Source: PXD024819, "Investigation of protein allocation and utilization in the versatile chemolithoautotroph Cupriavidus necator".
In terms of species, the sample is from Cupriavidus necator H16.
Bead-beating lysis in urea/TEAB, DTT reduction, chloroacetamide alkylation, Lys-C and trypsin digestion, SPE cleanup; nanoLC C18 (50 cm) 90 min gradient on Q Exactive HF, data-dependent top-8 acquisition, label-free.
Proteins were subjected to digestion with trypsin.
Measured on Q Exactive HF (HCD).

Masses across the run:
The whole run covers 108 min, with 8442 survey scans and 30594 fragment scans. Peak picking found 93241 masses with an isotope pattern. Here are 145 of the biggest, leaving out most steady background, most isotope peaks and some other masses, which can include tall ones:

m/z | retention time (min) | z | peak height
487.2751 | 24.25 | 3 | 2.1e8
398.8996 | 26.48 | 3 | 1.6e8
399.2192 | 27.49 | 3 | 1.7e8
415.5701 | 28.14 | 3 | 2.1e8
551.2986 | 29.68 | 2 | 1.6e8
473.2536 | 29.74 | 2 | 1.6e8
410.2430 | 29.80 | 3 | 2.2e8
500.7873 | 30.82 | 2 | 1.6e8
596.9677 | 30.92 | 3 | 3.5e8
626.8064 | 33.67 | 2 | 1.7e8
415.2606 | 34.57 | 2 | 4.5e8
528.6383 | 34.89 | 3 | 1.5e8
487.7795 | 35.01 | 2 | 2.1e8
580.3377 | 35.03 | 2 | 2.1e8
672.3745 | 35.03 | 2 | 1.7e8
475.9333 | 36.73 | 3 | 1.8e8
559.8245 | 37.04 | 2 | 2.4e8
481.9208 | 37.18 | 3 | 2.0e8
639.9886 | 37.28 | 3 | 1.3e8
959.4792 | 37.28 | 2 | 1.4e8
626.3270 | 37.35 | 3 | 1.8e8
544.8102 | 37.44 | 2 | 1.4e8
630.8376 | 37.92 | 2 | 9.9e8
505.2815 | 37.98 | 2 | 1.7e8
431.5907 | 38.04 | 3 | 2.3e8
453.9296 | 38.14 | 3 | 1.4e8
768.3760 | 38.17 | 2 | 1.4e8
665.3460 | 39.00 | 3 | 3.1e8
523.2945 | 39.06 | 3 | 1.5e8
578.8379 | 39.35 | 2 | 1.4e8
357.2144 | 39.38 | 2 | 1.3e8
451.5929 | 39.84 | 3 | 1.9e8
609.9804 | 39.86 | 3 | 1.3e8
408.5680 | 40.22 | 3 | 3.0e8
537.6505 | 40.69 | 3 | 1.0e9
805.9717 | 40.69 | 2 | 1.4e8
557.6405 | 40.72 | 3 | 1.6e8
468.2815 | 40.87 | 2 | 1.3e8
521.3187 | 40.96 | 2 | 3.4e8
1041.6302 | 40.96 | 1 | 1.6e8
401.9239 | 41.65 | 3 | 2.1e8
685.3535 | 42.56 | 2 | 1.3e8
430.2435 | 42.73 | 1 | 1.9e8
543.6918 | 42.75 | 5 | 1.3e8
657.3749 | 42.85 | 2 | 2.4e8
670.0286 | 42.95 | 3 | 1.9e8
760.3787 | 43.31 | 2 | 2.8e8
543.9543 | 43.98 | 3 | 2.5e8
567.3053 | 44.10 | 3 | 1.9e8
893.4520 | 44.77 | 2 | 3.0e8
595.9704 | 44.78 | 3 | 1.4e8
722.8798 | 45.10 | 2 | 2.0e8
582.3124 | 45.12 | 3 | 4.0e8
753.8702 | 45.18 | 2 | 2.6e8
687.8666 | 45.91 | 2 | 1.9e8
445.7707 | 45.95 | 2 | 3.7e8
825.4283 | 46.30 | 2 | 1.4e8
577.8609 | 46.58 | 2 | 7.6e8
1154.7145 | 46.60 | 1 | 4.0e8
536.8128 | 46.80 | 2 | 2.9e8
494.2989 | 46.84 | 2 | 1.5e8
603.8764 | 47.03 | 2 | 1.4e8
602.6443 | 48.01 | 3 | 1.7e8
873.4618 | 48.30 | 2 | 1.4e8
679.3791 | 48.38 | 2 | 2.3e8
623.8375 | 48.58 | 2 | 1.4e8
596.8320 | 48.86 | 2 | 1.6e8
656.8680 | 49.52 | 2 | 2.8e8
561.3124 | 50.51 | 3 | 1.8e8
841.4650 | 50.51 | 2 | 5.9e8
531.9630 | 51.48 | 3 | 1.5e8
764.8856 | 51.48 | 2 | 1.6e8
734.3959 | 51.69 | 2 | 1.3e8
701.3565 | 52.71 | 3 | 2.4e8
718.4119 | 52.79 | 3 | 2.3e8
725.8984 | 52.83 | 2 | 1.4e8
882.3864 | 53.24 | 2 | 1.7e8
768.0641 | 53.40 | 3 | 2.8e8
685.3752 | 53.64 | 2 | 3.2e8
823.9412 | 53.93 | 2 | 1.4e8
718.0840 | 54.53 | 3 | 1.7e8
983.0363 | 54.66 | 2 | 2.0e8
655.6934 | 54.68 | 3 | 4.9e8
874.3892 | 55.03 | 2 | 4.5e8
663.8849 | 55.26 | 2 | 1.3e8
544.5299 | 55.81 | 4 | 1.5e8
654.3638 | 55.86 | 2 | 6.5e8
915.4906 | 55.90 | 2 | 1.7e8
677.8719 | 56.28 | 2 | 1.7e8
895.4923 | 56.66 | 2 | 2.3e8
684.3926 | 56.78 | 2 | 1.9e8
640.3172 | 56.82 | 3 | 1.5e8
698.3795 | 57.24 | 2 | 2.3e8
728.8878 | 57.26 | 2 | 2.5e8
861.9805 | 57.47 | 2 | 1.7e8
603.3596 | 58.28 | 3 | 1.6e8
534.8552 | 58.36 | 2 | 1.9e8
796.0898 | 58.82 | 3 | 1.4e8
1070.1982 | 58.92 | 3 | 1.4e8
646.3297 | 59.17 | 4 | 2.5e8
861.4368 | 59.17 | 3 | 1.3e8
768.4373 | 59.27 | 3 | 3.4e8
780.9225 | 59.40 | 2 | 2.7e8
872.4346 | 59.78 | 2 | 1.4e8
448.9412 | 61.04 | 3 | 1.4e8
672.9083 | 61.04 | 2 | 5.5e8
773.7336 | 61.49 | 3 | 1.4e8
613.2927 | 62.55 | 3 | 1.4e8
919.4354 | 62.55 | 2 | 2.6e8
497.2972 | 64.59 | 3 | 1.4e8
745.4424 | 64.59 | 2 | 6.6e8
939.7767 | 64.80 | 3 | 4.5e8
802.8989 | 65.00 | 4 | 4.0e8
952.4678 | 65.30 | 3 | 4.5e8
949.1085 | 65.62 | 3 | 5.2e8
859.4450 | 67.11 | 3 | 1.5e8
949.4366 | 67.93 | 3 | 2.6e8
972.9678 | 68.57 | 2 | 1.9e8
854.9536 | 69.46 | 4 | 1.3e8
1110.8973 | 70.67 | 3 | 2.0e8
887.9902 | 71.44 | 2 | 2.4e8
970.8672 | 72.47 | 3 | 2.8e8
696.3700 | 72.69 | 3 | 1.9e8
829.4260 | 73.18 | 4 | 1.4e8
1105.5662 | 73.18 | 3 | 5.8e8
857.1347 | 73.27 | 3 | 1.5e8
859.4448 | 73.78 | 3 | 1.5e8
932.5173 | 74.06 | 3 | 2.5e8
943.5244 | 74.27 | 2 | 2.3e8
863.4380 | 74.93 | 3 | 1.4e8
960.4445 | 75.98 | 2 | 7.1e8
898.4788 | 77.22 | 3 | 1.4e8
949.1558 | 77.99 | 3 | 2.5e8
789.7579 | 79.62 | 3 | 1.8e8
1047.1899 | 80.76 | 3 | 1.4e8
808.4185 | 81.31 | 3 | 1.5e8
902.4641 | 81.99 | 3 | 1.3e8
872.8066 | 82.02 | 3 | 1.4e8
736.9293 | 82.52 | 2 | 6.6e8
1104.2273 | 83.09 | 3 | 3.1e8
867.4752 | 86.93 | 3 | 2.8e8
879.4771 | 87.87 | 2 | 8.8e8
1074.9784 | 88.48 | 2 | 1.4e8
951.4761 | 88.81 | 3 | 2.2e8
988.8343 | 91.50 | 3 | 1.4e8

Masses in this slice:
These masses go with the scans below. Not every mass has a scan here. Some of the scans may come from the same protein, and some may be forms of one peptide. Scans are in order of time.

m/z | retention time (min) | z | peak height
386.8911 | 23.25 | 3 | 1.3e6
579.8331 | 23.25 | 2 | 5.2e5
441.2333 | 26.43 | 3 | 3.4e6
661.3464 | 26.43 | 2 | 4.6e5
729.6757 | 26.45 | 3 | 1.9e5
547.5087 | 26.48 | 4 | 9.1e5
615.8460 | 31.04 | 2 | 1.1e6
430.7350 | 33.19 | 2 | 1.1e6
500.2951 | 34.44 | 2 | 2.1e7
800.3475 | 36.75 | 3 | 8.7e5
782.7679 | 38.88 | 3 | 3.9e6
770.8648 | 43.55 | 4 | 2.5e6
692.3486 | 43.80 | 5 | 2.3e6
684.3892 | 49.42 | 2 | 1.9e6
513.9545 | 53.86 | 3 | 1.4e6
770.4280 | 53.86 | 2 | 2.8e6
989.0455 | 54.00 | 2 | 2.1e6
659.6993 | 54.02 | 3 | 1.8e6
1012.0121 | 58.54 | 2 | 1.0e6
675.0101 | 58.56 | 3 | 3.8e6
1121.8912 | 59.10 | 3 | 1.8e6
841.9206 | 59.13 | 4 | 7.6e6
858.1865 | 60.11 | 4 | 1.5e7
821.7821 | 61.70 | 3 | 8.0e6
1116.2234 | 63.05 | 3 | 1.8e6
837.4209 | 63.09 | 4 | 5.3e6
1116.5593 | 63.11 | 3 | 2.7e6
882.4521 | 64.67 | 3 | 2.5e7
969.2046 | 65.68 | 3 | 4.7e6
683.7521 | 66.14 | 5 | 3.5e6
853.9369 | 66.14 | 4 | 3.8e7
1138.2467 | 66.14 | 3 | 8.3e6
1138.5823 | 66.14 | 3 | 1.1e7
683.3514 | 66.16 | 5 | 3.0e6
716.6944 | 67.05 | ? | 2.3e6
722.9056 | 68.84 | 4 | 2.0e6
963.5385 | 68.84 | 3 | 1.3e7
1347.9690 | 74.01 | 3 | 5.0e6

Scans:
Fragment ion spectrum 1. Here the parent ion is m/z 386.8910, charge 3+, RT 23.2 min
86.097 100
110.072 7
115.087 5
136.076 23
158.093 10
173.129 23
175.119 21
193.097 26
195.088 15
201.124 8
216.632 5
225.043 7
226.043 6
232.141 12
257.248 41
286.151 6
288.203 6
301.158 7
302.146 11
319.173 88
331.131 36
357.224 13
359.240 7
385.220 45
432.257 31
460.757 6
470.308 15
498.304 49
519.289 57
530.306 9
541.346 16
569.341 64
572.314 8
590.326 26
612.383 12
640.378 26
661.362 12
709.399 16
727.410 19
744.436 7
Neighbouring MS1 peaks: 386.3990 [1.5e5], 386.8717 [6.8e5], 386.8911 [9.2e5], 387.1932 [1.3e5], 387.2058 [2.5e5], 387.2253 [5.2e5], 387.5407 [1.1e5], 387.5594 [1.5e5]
Peptide: REVIAASISGR
Confidence: very strong, 99%
Fragment annotation: 86.097 = immonium L/I, 158.093 = y1-NH3, 173.129 = int. SI-CO, 175.119 = y1, 201.124 = int. SI, 216.632 = y4^2, 232.141 = y2, 286.151 = b2, 301.158 = y3-H2O, 302.146 = y3-NH3, 319.173 = y3, 357.224 = a3, 385.220 = b3, 432.257 = y4, 470.308 = a4, 498.304 = b4, 519.289 = y5, 541.346 = a5, 569.341 = b5, 572.314 = y6-H2O, 590.326 = y6, 612.383 = a6, 640.378 = b6, 661.362 = y7, 709.399 = b7-H2O, 727.410 = b7

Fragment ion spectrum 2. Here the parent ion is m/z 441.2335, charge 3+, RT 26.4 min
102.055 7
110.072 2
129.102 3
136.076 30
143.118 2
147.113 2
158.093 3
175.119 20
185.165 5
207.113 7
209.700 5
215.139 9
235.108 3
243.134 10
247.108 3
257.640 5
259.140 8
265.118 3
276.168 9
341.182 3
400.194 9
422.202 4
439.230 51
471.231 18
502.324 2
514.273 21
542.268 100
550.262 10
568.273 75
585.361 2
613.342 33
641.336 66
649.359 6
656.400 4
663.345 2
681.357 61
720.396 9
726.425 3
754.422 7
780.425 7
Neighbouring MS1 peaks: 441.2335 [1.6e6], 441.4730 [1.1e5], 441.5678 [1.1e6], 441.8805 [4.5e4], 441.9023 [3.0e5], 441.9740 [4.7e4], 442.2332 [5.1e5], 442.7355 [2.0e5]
Peptide: ARGDAAVLEYTR
Confidence: very strong, 99%
Fragment annotation: 102.055 = immonium E, 136.076 = immonium Y, 158.093 = y1-NH3, 175.119 = y1, 215.139 = int. LE-CO, 243.134 = int. LE, 247.108 = int. YT-H2O, 259.140 = y2-NH3, 265.118 = int. YT, 276.168 = y2, 341.182 = y5^2, 400.194 = b4, 422.202 = y3-NH3, 439.230 = y3, 471.231 = b5, 514.273 = a6, 542.268 = b6, 550.262 = y4-H2O, 568.273 = y4, 613.342 = a7, 641.336 = b7, 663.345 = y5-H2O, 681.357 = y5, 726.425 = a8, 754.422 = b8, 780.425 = y6

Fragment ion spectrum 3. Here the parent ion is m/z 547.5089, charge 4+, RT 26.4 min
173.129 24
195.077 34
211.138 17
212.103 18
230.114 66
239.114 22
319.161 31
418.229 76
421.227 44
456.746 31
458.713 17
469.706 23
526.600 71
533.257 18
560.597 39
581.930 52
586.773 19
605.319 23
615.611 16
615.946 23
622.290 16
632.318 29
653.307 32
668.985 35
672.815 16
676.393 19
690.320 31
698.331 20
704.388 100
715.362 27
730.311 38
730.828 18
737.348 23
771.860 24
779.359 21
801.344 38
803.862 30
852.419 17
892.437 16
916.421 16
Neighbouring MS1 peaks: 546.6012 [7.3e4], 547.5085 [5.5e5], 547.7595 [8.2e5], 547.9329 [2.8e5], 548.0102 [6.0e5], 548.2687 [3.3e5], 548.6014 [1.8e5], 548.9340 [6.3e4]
Peptide: TQLTHFDTAGQAHM(ox)VDVGDK
Confidence: very strong, 99%
Fragment annotation: 212.103 = b2-H2O, 230.114 = b2, 319.161 = y3, 418.229 = y4, 458.713 = y8^2, 533.257 = y5, 581.930 = y16^3, 586.773 = y11^2, 615.611 = y17^3, 615.946 = y17^3 13C, 622.290 = y12^2, 653.307 = y18^3, 672.815 = y13^2, 715.362 = y7-CH4SO, 771.860 = y15-CH4SO^2, 779.359 = y7, 803.862 = y15^2, 852.419 = y8-CH4SO, 916.421 = y8
Likely interfering peptide: RWYVVHAYSGM(ox)EK/3 at m/z 547.93, with 605.319 = b4, 704.388 = b5, 730.311 = y6, 801.344 = y7

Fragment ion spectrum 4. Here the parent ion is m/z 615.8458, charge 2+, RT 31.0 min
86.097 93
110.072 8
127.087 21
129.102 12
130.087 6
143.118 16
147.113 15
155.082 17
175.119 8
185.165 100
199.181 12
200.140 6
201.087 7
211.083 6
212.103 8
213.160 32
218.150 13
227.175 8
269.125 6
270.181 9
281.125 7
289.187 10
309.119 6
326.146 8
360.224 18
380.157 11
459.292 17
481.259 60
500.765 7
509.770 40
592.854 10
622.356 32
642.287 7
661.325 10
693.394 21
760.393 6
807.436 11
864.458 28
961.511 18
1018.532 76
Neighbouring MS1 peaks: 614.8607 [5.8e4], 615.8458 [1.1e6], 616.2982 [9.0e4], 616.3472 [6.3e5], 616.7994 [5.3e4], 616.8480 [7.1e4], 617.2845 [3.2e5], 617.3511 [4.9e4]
Peptide: IVGPGNAYVAAAK
Confidence: very strong, 99%
Fragment annotation: 86.097 = immonium L/I, 127.087 = int. GP-CO, 129.102 = y1-H2O, 130.087 = y1-NH3, 147.113 = y1, 155.082 = int. GP, 185.165 = a2, 200.140 = y2-H2O, 212.103 = int. GPG, 213.160 = b2, 218.150 = y2, 269.125 = int. PGN, 270.181 = b3, 289.187 = y3, 326.146 = int. GPGN, 360.224 = y4, 459.292 = y5, 481.259 = y10^2, 509.770 = y11^2, 622.356 = y6, 693.394 = y7, 807.436 = y8, 864.458 = y9, 961.511 = y10, 1018.532 = y11

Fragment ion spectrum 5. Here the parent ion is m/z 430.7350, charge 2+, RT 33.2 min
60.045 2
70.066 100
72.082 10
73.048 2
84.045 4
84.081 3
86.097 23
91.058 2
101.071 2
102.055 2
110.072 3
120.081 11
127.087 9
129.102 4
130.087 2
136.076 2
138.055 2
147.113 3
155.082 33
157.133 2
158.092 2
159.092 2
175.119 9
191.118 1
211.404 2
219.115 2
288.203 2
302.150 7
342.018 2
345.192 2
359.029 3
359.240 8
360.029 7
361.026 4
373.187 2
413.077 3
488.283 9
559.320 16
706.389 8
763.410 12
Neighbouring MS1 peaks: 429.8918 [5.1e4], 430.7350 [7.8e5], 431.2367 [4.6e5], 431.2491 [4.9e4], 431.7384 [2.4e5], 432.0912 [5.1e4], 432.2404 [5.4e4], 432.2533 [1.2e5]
Peptide: PGFAEALR
Confidence: very strong, 99%
Fragment annotation: 70.066 = immonium P, 84.045 = immonium E-H2O, 86.097 = immonium L/I, 102.055 = immonium E, 120.081 = immonium F, 127.087 = a2, 155.082 = b2, 158.092 = y1-NH3, 175.119 = y1, 288.203 = y2, 302.150 = b3, 345.192 = a4, 359.240 = y3, 373.187 = b4, 488.283 = y4, 559.320 = y5, 706.389 = y6, 763.410 = y7

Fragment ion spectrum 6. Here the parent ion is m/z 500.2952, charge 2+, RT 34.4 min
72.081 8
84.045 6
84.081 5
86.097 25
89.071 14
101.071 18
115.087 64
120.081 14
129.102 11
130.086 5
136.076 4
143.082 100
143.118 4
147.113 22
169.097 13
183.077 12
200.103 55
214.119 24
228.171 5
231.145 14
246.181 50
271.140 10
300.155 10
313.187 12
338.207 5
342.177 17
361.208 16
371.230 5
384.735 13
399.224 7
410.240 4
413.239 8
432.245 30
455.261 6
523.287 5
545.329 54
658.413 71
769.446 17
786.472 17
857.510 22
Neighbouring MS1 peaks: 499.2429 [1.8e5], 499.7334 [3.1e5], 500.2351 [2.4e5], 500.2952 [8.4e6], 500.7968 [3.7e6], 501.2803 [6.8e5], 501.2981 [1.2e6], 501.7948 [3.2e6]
Peptide: AAAQILADVK
Confidence: very strong, 99%
Fragment annotation: 72.081 = immonium V, 84.045 = immonium Q-NH3, 84.081 = immonium K-NH3, 86.097 = immonium L/I, 101.071 = immonium Q, 115.087 = a2, 129.102 = y1-H2O, 130.086 = y1-NH3, 143.082 = b2, 147.113 = y1, 200.103 = int. AQ, 214.119 = b3, 228.171 = y2-H2O, 246.181 = y2, 271.140 = int. AAQ, 300.155 = int. LAD, 313.187 = int. AQI, 342.177 = b4, 361.208 = y3, 384.735 = y7-H2O^2, 399.224 = int. LADV, 413.239 = int. ILAD, 432.245 = y4, 455.261 = b5, 545.329 = y5, 658.413 = y6, 769.446 = y7-NH3, 786.472 = y7, 857.510 = y8

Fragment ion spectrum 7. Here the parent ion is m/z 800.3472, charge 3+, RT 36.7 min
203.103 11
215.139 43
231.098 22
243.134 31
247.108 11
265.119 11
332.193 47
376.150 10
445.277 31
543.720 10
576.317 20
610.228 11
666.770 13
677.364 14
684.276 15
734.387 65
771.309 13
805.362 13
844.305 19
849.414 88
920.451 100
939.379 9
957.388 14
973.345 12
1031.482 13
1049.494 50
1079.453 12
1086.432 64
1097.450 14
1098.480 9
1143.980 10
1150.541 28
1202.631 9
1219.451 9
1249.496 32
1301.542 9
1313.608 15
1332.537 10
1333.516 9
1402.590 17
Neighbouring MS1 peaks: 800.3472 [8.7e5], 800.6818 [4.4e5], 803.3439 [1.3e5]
Peptide: IEC(cam)GSHSWEYTEADGTMLGQK
Confidence: very strong, 99%
Fragment annotation: 203.103 = int. TE-CO, 215.139 = a2, 231.098 = int. TE, 243.134 = b2, 247.108 = int. YT-H2O, 265.119 = int. YT, 332.193 = y3, 445.277 = y4, 543.720 = b9^2, 576.317 = y5, 666.770 = b11-H2O^2, 677.364 = y6, 684.276 = b6, 734.387 = y7, 771.309 = b7, 849.414 = y8, 920.451 = y9, 939.379 = b8-H2O, 957.388 = b8, 1031.482 = y10-H2O, 1049.494 = y10, 1086.432 = b9, 1150.541 = y11, 1249.496 = b10, 1313.608 = y12, 1332.537 = b11-H2O

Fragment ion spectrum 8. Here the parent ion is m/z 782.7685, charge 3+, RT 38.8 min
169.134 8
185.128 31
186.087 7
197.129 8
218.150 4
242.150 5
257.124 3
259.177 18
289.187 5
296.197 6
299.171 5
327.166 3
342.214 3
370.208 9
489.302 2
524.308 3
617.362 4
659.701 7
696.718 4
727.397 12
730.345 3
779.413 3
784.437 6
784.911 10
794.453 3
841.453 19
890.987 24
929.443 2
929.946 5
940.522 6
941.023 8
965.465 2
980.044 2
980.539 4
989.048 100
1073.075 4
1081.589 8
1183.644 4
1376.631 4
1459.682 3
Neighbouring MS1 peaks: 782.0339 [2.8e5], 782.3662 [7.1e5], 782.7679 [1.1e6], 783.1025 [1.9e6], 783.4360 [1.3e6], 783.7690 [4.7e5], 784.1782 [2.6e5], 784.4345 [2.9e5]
Peptide: ALGQPVVIDNRPGAGGNIGASLAAK
Confidence: very strong, 99%
Fragment annotation: 169.134 = int. PV-CO, 185.128 = b2, 186.087 = int. GQ, 197.129 = int. PV, 218.150 = y2, 242.150 = b3, 289.187 = y3, 296.197 = int. PVV, 299.171 = int. LGQ, 342.214 = a4, 370.208 = b4, 489.302 = y5, 524.308 = int. PVVID, 617.362 = y7, 727.397 = y16^2, 784.911 = y17^2, 841.453 = y18^2, 890.987 = y19^2, 940.522 = y20^2, 941.023 = y20^2 13C, 980.044 = y21-H2O^2, 980.539 = y21-NH3^2, 989.048 = y21^2, 1073.075 = y23-NH3^2, 1081.589 = y23^2, 1183.644 = y14

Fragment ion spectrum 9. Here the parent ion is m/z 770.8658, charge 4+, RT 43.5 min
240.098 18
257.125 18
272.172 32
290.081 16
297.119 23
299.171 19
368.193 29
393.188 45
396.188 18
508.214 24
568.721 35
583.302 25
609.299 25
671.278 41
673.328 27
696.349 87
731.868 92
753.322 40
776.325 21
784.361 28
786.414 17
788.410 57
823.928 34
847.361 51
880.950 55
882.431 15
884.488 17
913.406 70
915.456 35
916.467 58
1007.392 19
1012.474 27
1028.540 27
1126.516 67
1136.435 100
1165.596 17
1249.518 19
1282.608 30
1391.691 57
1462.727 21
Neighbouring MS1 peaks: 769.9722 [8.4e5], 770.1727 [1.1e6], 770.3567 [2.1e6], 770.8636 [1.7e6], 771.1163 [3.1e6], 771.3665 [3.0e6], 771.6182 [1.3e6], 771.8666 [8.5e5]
Peptide: VRDM(ox)EEAC(cam)EIANAIAPEHLEISAENPR
Confidence: very strong, 99%
Fragment annotation: 257.125 = int. ANA, 272.172 = y2, 290.081 = int. C(cam)E, 299.171 = int. IAN, 568.721 = b9^2, 583.302 = y10^2, 673.328 = y6, 696.349 = y12^2, 731.868 = y13^2, 753.322 = b13^2, 776.325 = b6, 786.414 = y7, 788.410 = y14^2, 823.928 = y15^2, 847.361 = b7, 880.950 = y16^2, 915.456 = y8, 916.467 = y17^2, 1007.392 = b8, 1028.540 = y9, 1136.435 = b9, 1165.596 = y10, 1249.518 = b10, 1391.691 = y12, 1462.727 = y13

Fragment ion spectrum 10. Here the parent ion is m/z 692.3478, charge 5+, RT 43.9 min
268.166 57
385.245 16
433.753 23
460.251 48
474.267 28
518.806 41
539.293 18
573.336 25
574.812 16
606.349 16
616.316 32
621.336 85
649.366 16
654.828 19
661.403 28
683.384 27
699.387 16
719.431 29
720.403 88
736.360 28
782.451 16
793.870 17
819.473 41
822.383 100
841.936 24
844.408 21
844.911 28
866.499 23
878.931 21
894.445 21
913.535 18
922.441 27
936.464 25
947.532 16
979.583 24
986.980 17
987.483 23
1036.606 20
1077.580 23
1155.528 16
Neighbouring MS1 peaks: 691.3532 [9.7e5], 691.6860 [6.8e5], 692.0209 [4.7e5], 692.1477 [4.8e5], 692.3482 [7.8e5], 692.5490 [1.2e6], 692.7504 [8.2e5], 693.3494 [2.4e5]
Peptide: IRHAGAIFLGPYTSESLGDYC(cam)AGPNHVLPTSR isolated at M+1
Confidence: very strong, 99%
Fragment annotation: 268.166 = int. LGP, 433.753 = b8^2, 460.251 = y4, 518.806 = b10^2, 539.293 = y10^2, 573.336 = y5, 574.812 = y11^2, 606.349 = b6, 654.828 = y12^2, 699.387 = b13^2, 719.431 = b7, 736.360 = y13^2, 793.870 = y14^2, 822.383 = y15^2, 841.936 = b16-H2O^2, 866.499 = b8, 878.931 = y16^2, 922.441 = y17^2, 979.583 = b9, 1036.606 = b10, 1077.580 = y10

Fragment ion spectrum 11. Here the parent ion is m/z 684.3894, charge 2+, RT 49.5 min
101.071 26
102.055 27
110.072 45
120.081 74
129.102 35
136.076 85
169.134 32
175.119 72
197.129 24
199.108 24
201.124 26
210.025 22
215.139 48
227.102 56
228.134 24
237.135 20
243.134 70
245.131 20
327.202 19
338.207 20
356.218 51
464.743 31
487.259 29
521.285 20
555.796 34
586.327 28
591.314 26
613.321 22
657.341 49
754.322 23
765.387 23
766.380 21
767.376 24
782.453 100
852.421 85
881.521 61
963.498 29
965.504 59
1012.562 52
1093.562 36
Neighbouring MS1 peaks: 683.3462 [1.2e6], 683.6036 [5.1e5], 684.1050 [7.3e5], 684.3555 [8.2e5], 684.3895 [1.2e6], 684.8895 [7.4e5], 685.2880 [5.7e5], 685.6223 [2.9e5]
Peptide: EIIMVVPTPGGVR
Confidence: very strong, 99%
Fragment annotation: 102.055 = a1, 175.119 = y1, 215.139 = a2, 243.134 = b2, 338.207 = b3-H2O, 356.218 = b3, 487.259 = b4, 586.327 = b5, 782.453 = b7, 881.521 = y9, 1012.562 = y10

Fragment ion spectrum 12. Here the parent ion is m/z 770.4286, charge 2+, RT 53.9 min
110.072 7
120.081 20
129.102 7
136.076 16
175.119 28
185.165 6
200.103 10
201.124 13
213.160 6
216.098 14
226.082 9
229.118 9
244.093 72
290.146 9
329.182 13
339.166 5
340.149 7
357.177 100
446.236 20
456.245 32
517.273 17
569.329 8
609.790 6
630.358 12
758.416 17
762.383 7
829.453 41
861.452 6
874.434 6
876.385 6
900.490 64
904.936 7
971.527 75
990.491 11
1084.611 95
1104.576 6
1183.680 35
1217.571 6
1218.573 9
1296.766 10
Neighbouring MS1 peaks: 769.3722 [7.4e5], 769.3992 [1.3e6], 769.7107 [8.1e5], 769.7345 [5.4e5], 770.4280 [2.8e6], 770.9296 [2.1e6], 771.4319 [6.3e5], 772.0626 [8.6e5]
Peptide: NELVLAAAQIAGVDR
Confidence: very strong, 99%
Fragment annotation: 175.119 = y1, 185.165 = int. LV-CO, 200.103 = int. AQ, 213.160 = int. LV, 216.098 = a2, 226.082 = b2-H2O, 244.093 = b2, 290.146 = y2, 329.182 = a3, 339.166 = b3-H2O, 340.149 = b3-NH3, 357.177 = b3, 446.236 = y4, 456.245 = b4, 517.273 = y5, 569.329 = b5, 630.358 = y6, 758.416 = y7, 829.453 = y8, 900.490 = y9, 971.527 = y10, 1084.611 = y11, 1183.680 = y12, 1296.766 = y13

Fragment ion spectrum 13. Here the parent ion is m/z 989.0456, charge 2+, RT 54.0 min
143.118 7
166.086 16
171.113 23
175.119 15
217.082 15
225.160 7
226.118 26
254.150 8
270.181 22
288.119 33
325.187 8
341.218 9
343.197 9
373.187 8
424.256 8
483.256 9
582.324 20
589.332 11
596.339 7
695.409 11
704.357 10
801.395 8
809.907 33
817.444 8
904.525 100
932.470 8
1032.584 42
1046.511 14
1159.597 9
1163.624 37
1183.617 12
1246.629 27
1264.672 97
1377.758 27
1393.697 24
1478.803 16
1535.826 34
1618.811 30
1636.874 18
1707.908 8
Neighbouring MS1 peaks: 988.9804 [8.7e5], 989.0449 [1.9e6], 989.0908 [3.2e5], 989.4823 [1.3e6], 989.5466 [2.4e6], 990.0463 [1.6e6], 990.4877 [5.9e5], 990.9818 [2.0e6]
Peptide: VAVATGTITMQPATFTLVR
Confidence: very strong, 99%
Fragment annotation: 143.118 = a2, 171.113 = b2, 175.119 = y1, 226.118 = int. QP, 270.181 = b3, 341.218 = b4, 343.197 = int. AVAT, 424.256 = b5-H2O, 695.409 = b8-H2O, 904.525 = y8, 1032.584 = y9, 1163.624 = y10, 1264.672 = y11, 1377.758 = y12, 1478.803 = y13, 1535.826 = y14, 1636.874 = y15, 1707.908 = y16

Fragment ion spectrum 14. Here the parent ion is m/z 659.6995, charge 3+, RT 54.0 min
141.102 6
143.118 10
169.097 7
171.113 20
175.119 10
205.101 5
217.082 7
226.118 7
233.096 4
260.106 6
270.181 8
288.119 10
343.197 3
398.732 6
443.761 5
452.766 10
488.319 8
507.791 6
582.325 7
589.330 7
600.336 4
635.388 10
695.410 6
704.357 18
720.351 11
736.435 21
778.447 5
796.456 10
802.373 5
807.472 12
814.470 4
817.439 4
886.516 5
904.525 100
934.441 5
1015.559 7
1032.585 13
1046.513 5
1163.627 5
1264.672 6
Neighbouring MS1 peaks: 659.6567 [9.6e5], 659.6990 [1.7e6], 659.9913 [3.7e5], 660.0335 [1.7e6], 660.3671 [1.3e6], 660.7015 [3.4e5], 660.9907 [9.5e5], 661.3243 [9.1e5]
The same neutral mass as scan 13, in a different charge state and at about the same time. Shared peaks include that scan's b2, b3, y1, y8, y9, y10 and y11.
Peptide: VAVATGTITMQPATFTLVR
Confidence: very strong, 99%
Fragment annotation: 141.102 = int. PA-CO, 143.118 = a2, 169.097 = int. PA, 171.113 = b2, 175.119 = y1, 205.101 = int. TM-CO, 226.118 = int. QP, 233.096 = int. TM, 260.106 = int. MQ, 270.181 = b3, 343.197 = int. AVAT, 443.761 = y8-H2O^2, 452.766 = y8^2, 488.319 = y4, 507.791 = y9-H2O^2, 600.336 = b7, 635.388 = y5, 695.410 = b8-H2O, 736.435 = y6, 796.456 = b9-H2O, 807.472 = y7, 814.470 = b9, 886.516 = y8-H2O, 904.525 = y8, 1015.559 = y9-NH3, 1032.585 = y9, 1163.627 = y10, 1264.672 = y11

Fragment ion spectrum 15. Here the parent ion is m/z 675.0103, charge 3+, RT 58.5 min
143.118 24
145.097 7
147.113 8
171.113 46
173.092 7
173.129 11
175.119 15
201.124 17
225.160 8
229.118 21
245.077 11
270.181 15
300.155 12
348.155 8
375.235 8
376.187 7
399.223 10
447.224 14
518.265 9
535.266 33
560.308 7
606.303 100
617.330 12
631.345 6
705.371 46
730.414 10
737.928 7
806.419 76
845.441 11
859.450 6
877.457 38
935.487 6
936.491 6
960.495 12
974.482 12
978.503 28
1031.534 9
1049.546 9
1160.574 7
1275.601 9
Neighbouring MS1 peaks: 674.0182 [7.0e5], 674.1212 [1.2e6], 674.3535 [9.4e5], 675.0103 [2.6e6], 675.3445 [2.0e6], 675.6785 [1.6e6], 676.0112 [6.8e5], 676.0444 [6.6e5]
Peptide: VAVEFALDEATATVAC(cam)TVR
Confidence: very strong, 99%
Fragment annotation: 143.118 = a2, 145.097 = int. AT-CO, 171.113 = b2, 173.092 = int. AT, 173.129 = int. TV-CO, 175.119 = y1, 201.124 = int. TV, 229.118 = int. VE, 245.077 = int. DE, 270.181 = b3, 300.155 = int. AVE, 348.155 = int. EFA, 375.235 = y3, 376.187 = int. VEF, 399.223 = b4, 447.224 = int. AVEF, 535.266 = y4, 606.303 = y5, 617.330 = b6, 705.371 = y6, 730.414 = b7, 806.419 = y7, 845.441 = b8, 859.450 = y8-H2O, 877.457 = y8, 960.495 = y9-H2O, 974.482 = b9, 978.503 = y9, 1031.534 = y10-H2O, 1049.546 = y10, 1160.574 = y11-H2O, 1275.601 = y12-H2O

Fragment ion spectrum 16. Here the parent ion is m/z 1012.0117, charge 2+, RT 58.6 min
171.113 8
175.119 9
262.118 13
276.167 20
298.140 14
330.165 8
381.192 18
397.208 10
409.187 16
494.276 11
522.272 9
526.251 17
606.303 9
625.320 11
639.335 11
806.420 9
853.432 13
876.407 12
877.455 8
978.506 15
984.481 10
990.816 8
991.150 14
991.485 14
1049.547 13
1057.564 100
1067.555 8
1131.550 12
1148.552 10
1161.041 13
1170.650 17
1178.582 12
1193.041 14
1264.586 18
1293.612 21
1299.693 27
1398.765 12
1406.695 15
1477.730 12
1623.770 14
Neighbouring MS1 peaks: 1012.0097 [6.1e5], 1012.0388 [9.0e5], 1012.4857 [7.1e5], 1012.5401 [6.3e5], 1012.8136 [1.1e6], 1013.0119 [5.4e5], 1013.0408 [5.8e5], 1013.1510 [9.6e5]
The same neutral mass as scan 15, at another charge and at about the same time. The peaks in common include that scan's b2, y1, y5, y7, y8, y9 and y10.
Peptide: VAVEFALDEATATVAC(cam)TVR
Confidence: very strong, 99%
Fragment annotation: 171.113 = b2, 175.119 = y1, 606.303 = y5, 806.420 = y7, 877.455 = y8, 978.506 = y9, 1049.547 = y10, 1178.582 = y11, 1293.612 = y12, 1406.695 = y13, 1477.730 = y14
Likely interfering peptide: GFGFIKPDEGEEELFAHFSAIQM(ox)SGFK/3 at m/z 1012.15, with 262.118 = b3, 409.187 = b4, 522.272 = b5, 984.481 = y9, 991.485 = b9, 1131.550 = y10

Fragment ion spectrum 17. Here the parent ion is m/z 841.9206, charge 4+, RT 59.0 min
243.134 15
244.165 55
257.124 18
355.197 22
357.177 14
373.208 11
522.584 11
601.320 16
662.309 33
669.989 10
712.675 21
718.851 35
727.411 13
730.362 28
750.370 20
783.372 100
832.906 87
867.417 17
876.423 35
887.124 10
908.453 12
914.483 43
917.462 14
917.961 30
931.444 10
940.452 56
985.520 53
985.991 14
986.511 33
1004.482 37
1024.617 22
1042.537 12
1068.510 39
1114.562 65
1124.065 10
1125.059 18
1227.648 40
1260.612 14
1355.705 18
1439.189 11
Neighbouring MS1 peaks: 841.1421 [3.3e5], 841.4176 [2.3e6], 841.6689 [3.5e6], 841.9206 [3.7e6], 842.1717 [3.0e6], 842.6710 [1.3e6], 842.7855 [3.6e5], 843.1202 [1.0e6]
Peptide: RFDRVEASSM(ox)GALEVSQQQLEAALEDLEPK isolated at M+2
Confidence: very strong, 99%
Fragment annotation: 243.134 = int. LE, 244.165 = y2, 257.124 = int. QQ, 355.197 = y3-H2O, 373.208 = y3, 522.584 = b14^3, 601.320 = y5, 662.309 = b12^2, 669.989 = b18^3, 712.675 = b19^3, 718.851 = b13^2, 730.362 = y6, 750.370 = b20^3, 783.372 = b14^2, 832.906 = b15^2, 867.417 = b16-H2O^2, 876.423 = b16^2, 914.483 = y8, 931.444 = b17-H2O^2, 940.452 = b17^2, 985.520 = y9, 1004.482 = b18^2, 1068.510 = b19^2, 1114.562 = y10, 1125.059 = b20^2, 1227.648 = y11, 1260.612 = b23^2, 1355.705 = y12, 1439.189 = b26^2

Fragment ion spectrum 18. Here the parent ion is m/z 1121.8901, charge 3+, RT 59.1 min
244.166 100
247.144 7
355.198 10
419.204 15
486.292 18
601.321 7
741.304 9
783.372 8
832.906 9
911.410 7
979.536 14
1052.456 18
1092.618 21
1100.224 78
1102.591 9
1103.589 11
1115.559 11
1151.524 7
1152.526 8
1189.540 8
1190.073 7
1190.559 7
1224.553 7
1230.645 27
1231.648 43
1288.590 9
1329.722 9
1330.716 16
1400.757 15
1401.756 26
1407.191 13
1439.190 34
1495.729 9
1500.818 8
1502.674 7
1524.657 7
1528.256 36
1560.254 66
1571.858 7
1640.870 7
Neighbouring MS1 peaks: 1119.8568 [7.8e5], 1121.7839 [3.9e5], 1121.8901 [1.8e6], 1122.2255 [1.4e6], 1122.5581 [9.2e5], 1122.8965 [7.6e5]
Peptide: RFDRVEASSM(ox)GALEVSQQQLEAALEDLEPK isolated at M+1
Confidence: weak, 60%
Competing matches: none of these - weak, 40%
Fragment annotation: 244.166 = y2, 355.198 = y3-H2O, 419.204 = b3, 486.292 = y4, 601.321 = y5, 783.372 = b14^2, 832.906 = b15^2, 1100.224 = precursor-CH4SO^3, 1115.559 = precursor-H2O^3, 1439.190 = b26^2, 1495.729 = b27^2, 1560.254 = b28^2

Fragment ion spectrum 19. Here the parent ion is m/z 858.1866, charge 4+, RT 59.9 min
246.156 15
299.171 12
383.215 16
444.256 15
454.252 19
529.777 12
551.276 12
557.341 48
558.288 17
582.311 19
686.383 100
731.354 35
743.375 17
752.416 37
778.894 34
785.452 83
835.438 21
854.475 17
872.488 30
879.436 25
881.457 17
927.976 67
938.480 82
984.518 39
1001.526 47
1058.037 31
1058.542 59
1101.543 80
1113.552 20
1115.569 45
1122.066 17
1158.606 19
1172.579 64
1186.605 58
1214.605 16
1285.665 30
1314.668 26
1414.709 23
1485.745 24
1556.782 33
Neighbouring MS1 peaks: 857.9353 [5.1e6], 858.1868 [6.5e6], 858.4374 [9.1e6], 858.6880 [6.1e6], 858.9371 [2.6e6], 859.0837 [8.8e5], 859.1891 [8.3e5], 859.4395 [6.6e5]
Peptide: RSSLIEVSEGGAQM(ox)LGQIAAELAYGEGLQAHAR isolated at M+1
Confidence: very strong, 99%
Fragment annotation: 246.156 = y2, 299.171 = int. LGQ, 383.215 = y3, 444.256 = b4, 454.252 = y4, 529.777 = b10^2, 551.276 = y10^2, 557.341 = b5, 558.288 = b11^2, 582.311 = y5, 686.383 = b6, 731.354 = b14^2, 743.375 = y14^2, 752.416 = y7, 778.894 = y15^2, 785.452 = b7, 835.438 = y16^2, 854.475 = b8-H2O, 872.488 = b8, 881.457 = y8, 927.976 = y18^2, 938.480 = y9, 984.518 = y19^2, 1001.526 = b9, 1058.037 = y20^2, 1058.542 = b10, 1101.543 = y10, 1113.552 = y21-NH3^2, 1115.569 = b11, 1122.066 = y21^2, 1158.606 = a12, 1172.579 = y11, 1186.605 = b12, 1214.605 = y24^2, 1285.665 = y12, 1314.668 = b13, 1414.709 = y13, 1485.745 = y14, 1556.782 = y15

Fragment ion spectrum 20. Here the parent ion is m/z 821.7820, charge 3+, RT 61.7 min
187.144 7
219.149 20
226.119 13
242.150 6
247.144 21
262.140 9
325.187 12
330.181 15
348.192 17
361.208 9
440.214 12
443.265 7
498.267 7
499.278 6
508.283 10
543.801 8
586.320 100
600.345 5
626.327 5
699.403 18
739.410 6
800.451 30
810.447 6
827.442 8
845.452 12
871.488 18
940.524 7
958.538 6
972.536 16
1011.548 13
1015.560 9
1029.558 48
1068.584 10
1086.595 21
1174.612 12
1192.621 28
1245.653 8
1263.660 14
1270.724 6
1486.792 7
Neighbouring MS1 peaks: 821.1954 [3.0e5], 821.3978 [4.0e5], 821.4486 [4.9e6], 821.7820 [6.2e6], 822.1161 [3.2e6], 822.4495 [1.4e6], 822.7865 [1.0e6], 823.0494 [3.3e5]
Peptide: VFTIGGAQAIGALAYGTATLPQVDK isolated at M+1
Confidence: very strong, 99%
Fragment annotation: 219.149 = a2, 226.119 = int. PQ, 242.150 = int. AIG, 247.144 = b2, 262.140 = y2, 325.187 = int. PQV, 330.181 = b3-H2O, 348.192 = b3, 361.208 = y3, 440.214 = int. PQVD, 443.265 = b4-H2O, 586.320 = y5, 699.403 = y6, 800.451 = y7, 827.442 = b9-H2O, 845.452 = b9, 871.488 = y8, 940.524 = b10-H2O, 958.538 = b10, 972.536 = y9, 1011.548 = y10-H2O, 1015.560 = b11, 1029.558 = y10, 1068.584 = b12-H2O, 1086.595 = b12, 1174.612 = y11-H2O, 1192.621 = y11, 1245.653 = y12-H2O, 1263.660 = y12, 1270.724 = b14, 1486.792 = y15-H2O

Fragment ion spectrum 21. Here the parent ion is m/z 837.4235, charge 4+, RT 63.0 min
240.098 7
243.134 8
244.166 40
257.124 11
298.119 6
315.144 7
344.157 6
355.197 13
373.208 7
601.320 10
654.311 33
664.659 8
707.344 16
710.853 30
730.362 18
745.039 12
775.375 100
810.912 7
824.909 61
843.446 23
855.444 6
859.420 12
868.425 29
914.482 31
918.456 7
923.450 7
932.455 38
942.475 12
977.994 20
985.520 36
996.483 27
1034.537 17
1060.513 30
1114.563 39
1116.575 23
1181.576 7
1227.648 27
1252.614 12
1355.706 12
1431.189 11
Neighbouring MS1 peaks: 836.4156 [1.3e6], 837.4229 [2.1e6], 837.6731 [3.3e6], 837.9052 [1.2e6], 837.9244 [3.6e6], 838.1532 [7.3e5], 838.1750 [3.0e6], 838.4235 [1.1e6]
Peptide: RFDRVEASSMGALEVSQQQLEAALEDLEPK
Confidence: very strong, 99%
Fragment annotation: 243.134 = int. LE, 244.166 = y2, 257.124 = int. QQ, 344.157 = int. SQQ, 355.197 = y3-H2O, 373.208 = y3, 601.320 = y5, 654.311 = b12^2, 664.659 = b18^3, 707.344 = b19^3, 710.853 = b13^2, 730.362 = y6, 745.039 = b20^3, 775.375 = b14^2, 824.909 = b15^2, 843.446 = y7, 859.420 = b16-H2O^2, 868.425 = b16^2, 914.482 = y8, 923.450 = b17-H2O^2, 932.455 = b17^2, 985.520 = y9, 996.483 = b18^2, 1060.513 = b19^2, 1114.563 = y10, 1181.576 = b21^2, 1227.648 = y11, 1252.614 = b23^2, 1355.706 = y12, 1431.189 = b26^2

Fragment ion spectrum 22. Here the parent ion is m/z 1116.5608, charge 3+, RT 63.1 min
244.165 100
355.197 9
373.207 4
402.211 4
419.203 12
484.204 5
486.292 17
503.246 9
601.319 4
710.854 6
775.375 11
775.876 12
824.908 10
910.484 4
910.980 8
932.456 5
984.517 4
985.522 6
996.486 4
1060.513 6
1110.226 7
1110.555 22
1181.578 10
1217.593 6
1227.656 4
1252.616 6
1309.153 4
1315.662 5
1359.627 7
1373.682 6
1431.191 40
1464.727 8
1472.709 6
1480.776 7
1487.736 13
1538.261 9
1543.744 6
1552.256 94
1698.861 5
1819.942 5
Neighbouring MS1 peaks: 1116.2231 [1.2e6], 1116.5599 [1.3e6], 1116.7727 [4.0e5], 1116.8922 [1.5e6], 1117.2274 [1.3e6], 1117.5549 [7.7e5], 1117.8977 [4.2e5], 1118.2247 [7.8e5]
Peptide: RFDRVEASSMGALEVSQQQLEAALEDLEPK isolated at M+1
Confidence: very strong, 99%
Fragment annotation: 244.165 = y2, 355.197 = y3-H2O, 373.207 = y3, 402.211 = b6^2, 419.203 = b3, 486.292 = y4, 601.319 = y5, 710.854 = b13^2, 775.375 = b14^2, 775.876 = b14^2 13C, 824.908 = b15^2, 932.456 = b17^2, 985.522 = y9, 996.486 = b18^2, 1060.513 = b19^2, 1110.226 = precursor-H2O^3, 1110.555 = precursor-NH3^3, 1181.578 = b21^2, 1227.656 = y11, 1252.616 = b23^2, 1309.153 = b24^2, 1373.682 = b25^2, 1431.191 = b26^2, 1464.727 = y27^2, 1487.736 = b27^2, 1543.744 = b28-NH3^2, 1552.256 = b28^2, 1698.861 = y15

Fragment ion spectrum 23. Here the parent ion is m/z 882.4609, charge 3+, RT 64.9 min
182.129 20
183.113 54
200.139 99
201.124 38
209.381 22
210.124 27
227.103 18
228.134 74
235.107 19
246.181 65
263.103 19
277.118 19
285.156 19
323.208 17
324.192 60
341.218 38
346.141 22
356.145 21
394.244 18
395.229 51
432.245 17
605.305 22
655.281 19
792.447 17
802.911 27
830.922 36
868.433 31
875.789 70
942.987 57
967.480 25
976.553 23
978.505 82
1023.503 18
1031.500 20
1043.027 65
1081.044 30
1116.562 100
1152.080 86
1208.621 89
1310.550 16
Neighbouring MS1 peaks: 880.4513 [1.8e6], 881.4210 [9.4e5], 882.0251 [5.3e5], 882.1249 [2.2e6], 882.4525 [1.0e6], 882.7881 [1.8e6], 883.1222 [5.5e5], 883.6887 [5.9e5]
Peptide: QVLAFEAGEDEAIDRAAAQILADVK isolated at M+2
Confidence: strong, 90%
Fragment annotation: 200.139 = a2, 210.124 = b2-H2O, 228.134 = b2, 246.181 = y2, 277.118 = int. FE, 323.208 = b3-H2O, 324.192 = b3-NH3, 341.218 = b3, 394.244 = b4-H2O, 395.229 = b4-NH3, 432.245 = y4, 792.447 = y15^2, 875.789 = precursor-H2O^3, 942.987 = y18^2, 978.505 = y19^2, 1043.027 = y20^2, 1116.562 = y21^2, 1152.080 = y22^2, 1208.621 = y23^2

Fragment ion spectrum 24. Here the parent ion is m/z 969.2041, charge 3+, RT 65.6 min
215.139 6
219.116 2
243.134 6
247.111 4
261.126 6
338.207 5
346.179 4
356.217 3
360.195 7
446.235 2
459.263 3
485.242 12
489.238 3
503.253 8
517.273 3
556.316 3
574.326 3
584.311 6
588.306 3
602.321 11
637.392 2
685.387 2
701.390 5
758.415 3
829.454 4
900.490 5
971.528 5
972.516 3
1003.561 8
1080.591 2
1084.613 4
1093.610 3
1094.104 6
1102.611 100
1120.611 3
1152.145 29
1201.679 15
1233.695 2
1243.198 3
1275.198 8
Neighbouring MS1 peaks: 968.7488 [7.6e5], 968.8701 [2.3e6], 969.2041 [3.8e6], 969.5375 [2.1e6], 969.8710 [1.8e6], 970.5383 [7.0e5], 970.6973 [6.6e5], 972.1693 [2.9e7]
Peptide: EIIM(ox)VVPTPGGVRNELVLAAAQIAGVDR isolated at M+1
Confidence: strong, 90%
Fragment annotation: 215.139 = a2, 219.116 = int. M(ox)V-CO, 243.134 = b2, 247.111 = int. M(ox)V, 261.126 = int. IM(ox), 338.207 = b3-H2O, 346.179 = int. M(ox)VV, 356.217 = b3, 360.195 = int. IM(ox)V, 446.235 = y4, 459.263 = int. IM(ox)VV, 485.242 = b4-H2O, 503.253 = b4, 517.273 = y5, 574.326 = a5, 584.311 = b5-H2O, 602.321 = b5, 637.392 = b6-CH4SO, 701.390 = b6, 758.415 = y7, 829.454 = y8, 900.490 = y9, 971.528 = y10, 1003.561 = y20^2, 1084.613 = y11, 1093.610 = y22-H2O^2, 1094.104 = y22-NH3^2, 1102.611 = y22^2, 1152.145 = y23^2, 1201.679 = y24^2, 1243.198 = y25-CH4SO^2, 1275.198 = y25^2

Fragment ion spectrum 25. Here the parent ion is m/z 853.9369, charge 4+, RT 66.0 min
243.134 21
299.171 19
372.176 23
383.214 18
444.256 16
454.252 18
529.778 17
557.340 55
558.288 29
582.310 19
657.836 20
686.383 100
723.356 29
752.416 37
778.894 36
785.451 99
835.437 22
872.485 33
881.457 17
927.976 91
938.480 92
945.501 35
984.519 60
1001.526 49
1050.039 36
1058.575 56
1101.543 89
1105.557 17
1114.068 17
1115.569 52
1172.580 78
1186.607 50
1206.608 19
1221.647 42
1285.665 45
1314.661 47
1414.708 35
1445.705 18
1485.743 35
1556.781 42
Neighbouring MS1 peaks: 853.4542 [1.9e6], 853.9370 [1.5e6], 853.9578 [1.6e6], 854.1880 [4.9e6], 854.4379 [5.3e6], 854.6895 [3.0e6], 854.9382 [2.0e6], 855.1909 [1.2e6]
Peptide: RSSLIEVSEGGAQMLGQIAAELAYGEGLQAHAR
Confidence: very strong, 99%
Fragment annotation: 243.134 = int. IE, 299.171 = int. LGQ, 383.214 = y3, 444.256 = b4, 454.252 = y4, 529.778 = b10^2, 557.340 = b5, 558.288 = b11^2, 582.310 = y5, 657.836 = b13^2, 686.383 = b6, 723.356 = b14^2, 752.416 = y7, 778.894 = y15^2, 785.451 = b7, 835.437 = y16^2, 872.485 = b8, 881.457 = y8, 927.976 = y18^2, 938.480 = y9, 984.519 = y19^2, 1001.526 = b9, 1050.039 = y20^2, 1101.543 = y10, 1105.557 = y21-NH3^2, 1114.068 = y21^2, 1115.569 = b11, 1172.580 = y11, 1186.607 = b12, 1206.608 = y24^2, 1285.665 = y12, 1314.661 = b13, 1414.708 = y13, 1445.705 = b14, 1485.743 = y14, 1556.781 = y15

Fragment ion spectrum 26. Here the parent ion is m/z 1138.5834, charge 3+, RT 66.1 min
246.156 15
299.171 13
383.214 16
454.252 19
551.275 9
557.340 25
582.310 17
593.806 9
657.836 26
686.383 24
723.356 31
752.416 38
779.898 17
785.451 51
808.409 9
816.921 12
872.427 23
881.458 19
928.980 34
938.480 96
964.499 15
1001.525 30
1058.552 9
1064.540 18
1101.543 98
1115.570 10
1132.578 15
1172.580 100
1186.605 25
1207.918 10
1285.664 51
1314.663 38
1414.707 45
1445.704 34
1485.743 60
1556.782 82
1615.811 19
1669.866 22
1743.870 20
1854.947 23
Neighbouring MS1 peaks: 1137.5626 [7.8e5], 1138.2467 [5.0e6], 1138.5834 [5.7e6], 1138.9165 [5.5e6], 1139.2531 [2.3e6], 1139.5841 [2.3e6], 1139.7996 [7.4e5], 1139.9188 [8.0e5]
Peptide: RSSLIEVSEGGAQMLGQIAAELAYGEGLQAHAR isolated at M+1
Confidence: very strong, 99%
Fragment annotation: 246.156 = y2, 299.171 = int. LGQ, 383.214 = y3, 454.252 = y4, 551.275 = y10^2, 557.340 = b5, 582.310 = y5, 593.806 = b12^2, 657.836 = b13^2, 686.383 = b6, 723.356 = b14^2, 752.416 = y7, 779.898 = b15^2, 785.451 = b7, 808.409 = b16^2, 881.458 = y8, 928.980 = b18^2, 938.480 = y9, 964.499 = b19^2, 1001.525 = b9, 1058.552 = b10, 1064.540 = b21^2, 1101.543 = y10, 1115.570 = b11, 1132.578 = precursor-NH3^3, 1172.580 = y11, 1186.605 = b12, 1285.664 = y12, 1314.663 = b13, 1414.707 = y13, 1445.704 = b14, 1485.743 = y14, 1556.782 = y15, 1615.811 = b16, 1669.866 = y16, 1743.870 = b17, 1854.947 = y18

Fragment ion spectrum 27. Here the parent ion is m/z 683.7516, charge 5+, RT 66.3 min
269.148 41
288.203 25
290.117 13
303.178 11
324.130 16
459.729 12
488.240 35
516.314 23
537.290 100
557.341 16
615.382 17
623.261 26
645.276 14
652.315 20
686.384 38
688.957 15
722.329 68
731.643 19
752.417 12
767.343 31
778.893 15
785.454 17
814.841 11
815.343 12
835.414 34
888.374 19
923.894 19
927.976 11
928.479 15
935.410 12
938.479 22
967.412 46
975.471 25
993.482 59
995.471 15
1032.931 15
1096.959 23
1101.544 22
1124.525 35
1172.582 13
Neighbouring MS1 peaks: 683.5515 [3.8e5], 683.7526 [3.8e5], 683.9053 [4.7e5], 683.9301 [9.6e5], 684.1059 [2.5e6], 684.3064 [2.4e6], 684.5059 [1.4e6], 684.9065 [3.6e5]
Peptide: RSSLIEVSEGGAQMLGQIAAELAYGEGLQAHAR isolated at M+2
Confidence: strong, 90%
Fragment annotation: 303.178 = a3, 557.341 = b5, 686.384 = b6, 752.417 = y7, 778.893 = y15^2, 785.454 = b7, 927.976 = y18^2, 928.479 = y18^2 13C, 938.479 = y9, 1101.544 = y10, 1172.582 = y11

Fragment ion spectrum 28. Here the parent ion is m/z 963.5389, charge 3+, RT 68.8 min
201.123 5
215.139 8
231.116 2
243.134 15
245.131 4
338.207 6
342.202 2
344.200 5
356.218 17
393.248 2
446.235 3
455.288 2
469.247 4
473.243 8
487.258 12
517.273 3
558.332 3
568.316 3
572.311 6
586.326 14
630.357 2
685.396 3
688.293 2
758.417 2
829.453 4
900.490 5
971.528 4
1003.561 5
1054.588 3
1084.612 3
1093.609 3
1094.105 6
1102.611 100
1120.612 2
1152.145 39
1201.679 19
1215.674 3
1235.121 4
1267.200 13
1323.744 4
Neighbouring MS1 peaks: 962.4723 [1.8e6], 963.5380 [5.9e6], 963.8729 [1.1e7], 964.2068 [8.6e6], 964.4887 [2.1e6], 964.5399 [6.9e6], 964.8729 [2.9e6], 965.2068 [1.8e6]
Relative to scan 12, this peptide measures about 1348.75 Da heavier. Recurring here: that scan's y4, y5, y6, y7, y8, y9, y10 and y11.
Peptide: EIIMVVPTPGGVRNELVLAAAQIAGVDR
Confidence: very strong, 99%
Fragment annotation: 215.139 = a2, 231.116 = int. MV, 243.134 = b2, 245.131 = int. IM, 338.207 = b3-H2O, 342.202 = int. ELV, 344.200 = int. IMV, 356.218 = b3, 446.235 = y4, 455.288 = int. ELVL, 469.247 = b4-H2O, 487.258 = b4, 517.273 = y5, 558.332 = a5, 568.316 = b5-H2O, 586.326 = b5, 630.357 = y6, 685.396 = b6, 758.417 = y7, 829.453 = y8, 900.490 = y9, 971.528 = y10, 1003.561 = y20^2, 1084.612 = y11, 1093.609 = y22-H2O^2, 1094.105 = y22-NH3^2, 1102.611 = y22^2, 1152.145 = y23^2, 1201.679 = y24^2, 1267.200 = y25^2, 1323.744 = y26^2

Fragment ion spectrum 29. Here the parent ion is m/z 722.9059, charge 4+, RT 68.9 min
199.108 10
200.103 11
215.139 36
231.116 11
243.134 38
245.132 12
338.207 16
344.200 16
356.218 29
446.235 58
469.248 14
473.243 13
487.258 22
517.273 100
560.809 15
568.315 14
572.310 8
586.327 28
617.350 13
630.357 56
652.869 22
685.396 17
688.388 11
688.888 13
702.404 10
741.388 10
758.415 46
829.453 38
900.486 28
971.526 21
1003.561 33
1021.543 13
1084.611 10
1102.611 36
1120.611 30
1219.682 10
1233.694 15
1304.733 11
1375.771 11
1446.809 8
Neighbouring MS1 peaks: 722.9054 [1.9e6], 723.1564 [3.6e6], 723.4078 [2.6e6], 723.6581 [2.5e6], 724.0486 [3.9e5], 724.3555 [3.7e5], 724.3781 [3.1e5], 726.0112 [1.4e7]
The same neutral mass as scan 28, in a different charge state and at about the same time. Shared peaks include scan 28's y6, y7, y8, y9, y10, y11, y20^2 and y22^2.
Peptide: EIIMVVPTPGGVRNELVLAAAQIAGVDR
Confidence: very strong, 99%
Fragment annotation: 199.108 = int. PT, 200.103 = int. AQ, 215.139 = a2, 231.116 = int. MV, 243.134 = b2, 245.132 = int. IM, 338.207 = b3-H2O, 344.200 = int. IMV, 356.218 = b3, 446.235 = y4, 469.248 = b4-H2O, 487.258 = b4, 517.273 = y5, 568.315 = b5-H2O, 586.327 = b5, 630.357 = y6, 685.396 = b6, 741.388 = y7-NH3, 758.415 = y7, 829.453 = y8, 900.486 = y9, 971.526 = y10, 1003.561 = y20^2, 1084.611 = y11, 1102.611 = y22^2

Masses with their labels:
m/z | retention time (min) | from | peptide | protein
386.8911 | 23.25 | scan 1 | REVIAASISGR | hisD
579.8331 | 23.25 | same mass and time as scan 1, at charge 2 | REVIAASISGR | hisD
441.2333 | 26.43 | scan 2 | ARGDAAVLEYTR | hisD
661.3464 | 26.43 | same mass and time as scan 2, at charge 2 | ARGDAAVLEYTR | hisD
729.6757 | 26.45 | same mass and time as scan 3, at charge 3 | TQLTHFDTAGQAHM(ox)VDVGDK | moaC
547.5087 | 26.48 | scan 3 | TQLTHFDTAGQAHM(ox)VDVGDK | moaC
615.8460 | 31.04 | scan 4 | IVGPGNAYVAAAK | hisD
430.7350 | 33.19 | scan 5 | PGFAEALR | hisD
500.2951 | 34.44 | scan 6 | AAAQILADVK | hisD
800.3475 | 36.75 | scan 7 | IEC(cam)GSHSWEYTEADGTMLGQK | hisD
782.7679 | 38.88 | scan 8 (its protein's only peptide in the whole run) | ALGQPVVIDNRPGAGGNIGASLAAK | Probable extra-cytoplasmic solute receptor (Q0K4S1) (rests on one peptide)
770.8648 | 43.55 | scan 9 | VRDM(ox)EEAC(cam)EIANAIAPEHLEISAENPR | hisD
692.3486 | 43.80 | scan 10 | IRHAGAIFLGPYTSESLGDYC(cam)AGPNHVLPTSR isolated at M+1 | hisD
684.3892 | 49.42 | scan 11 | EIIMVVPTPGGVR | hisD
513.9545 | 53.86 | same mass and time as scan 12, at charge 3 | NELVLAAAQIAGVDR | hisD
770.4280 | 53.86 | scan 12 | NELVLAAAQIAGVDR | hisD
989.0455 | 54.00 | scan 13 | VAVATGTITMQPATFTLVR | moaC
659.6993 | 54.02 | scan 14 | VAVATGTITMQPATFTLVR | moaC
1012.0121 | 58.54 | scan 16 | VAVEFALDEATATVAC(cam)TVR | moaC
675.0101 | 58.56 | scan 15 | VAVEFALDEATATVAC(cam)TVR | moaC
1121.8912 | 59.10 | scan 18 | RFDRVEASSM(ox)GALEVSQQQLEAALEDLEPK isolated at M+1 (uncertain) | hisD, if the peptide is right
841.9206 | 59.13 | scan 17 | RFDRVEASSM(ox)GALEVSQQQLEAALEDLEPK isolated at M+2 | hisD
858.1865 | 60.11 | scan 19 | RSSLIEVSEGGAQM(ox)LGQIAAELAYGEGLQAHAR isolated at M+1 | hisD
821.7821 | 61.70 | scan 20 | VFTIGGAQAIGALAYGTATLPQVDK isolated at M+1 | hisD
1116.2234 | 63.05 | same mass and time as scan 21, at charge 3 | RFDRVEASSMGALEVSQQQLEAALEDLEPK | hisD
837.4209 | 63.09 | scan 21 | RFDRVEASSMGALEVSQQQLEAALEDLEPK | hisD
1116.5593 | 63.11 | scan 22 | RFDRVEASSMGALEVSQQQLEAALEDLEPK isolated at M+1 | hisD
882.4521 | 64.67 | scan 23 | QVLAFEAGEDEAIDRAAAQILADVK isolated at M+2 | hisD
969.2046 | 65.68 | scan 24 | EIIM(ox)VVPTPGGVRNELVLAAAQIAGVDR isolated at M+1 | hisD
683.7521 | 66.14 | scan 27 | RSSLIEVSEGGAQMLGQIAAELAYGEGLQAHAR isolated at M+2 | hisD
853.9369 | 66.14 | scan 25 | RSSLIEVSEGGAQMLGQIAAELAYGEGLQAHAR | hisD
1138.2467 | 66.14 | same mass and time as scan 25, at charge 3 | RSSLIEVSEGGAQMLGQIAAELAYGEGLQAHAR | hisD
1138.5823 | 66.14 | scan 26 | RSSLIEVSEGGAQMLGQIAAELAYGEGLQAHAR isolated at M+1 | hisD
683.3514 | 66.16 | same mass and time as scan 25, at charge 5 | RSSLIEVSEGGAQMLGQIAAELAYGEGLQAHAR | hisD
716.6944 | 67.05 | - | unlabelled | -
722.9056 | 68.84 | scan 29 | EIIMVVPTPGGVRNELVLAAAQIAGVDR | hisD
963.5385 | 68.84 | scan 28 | EIIMVVPTPGGVRNELVLAAAQIAGVDR | hisD
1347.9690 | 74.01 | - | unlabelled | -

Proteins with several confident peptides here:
- Scans 1, 2, 4, 5, 6, 7, 9, 10, 11, 12, 17, 19, 20, 21, 22, 23, 24, 25, 26, 27, 28 and 29: 15 peptides of Histidinol dehydrogenase (hisD, Q0K687). These scans cover residues 19-93, 114-134, 170-235, 309-319, 325-351, 357-388 and 404-436 of its 446 residues. Scan 18 may belong here too.
- Scans 3, 13, 14, 15 and 16: 3 peptides of Cyclic pyranopterin monophosphate synthase (moaC, Q0KE68). These scans cover residues 2-21, 27-45 and 84-102 of its 159 residues.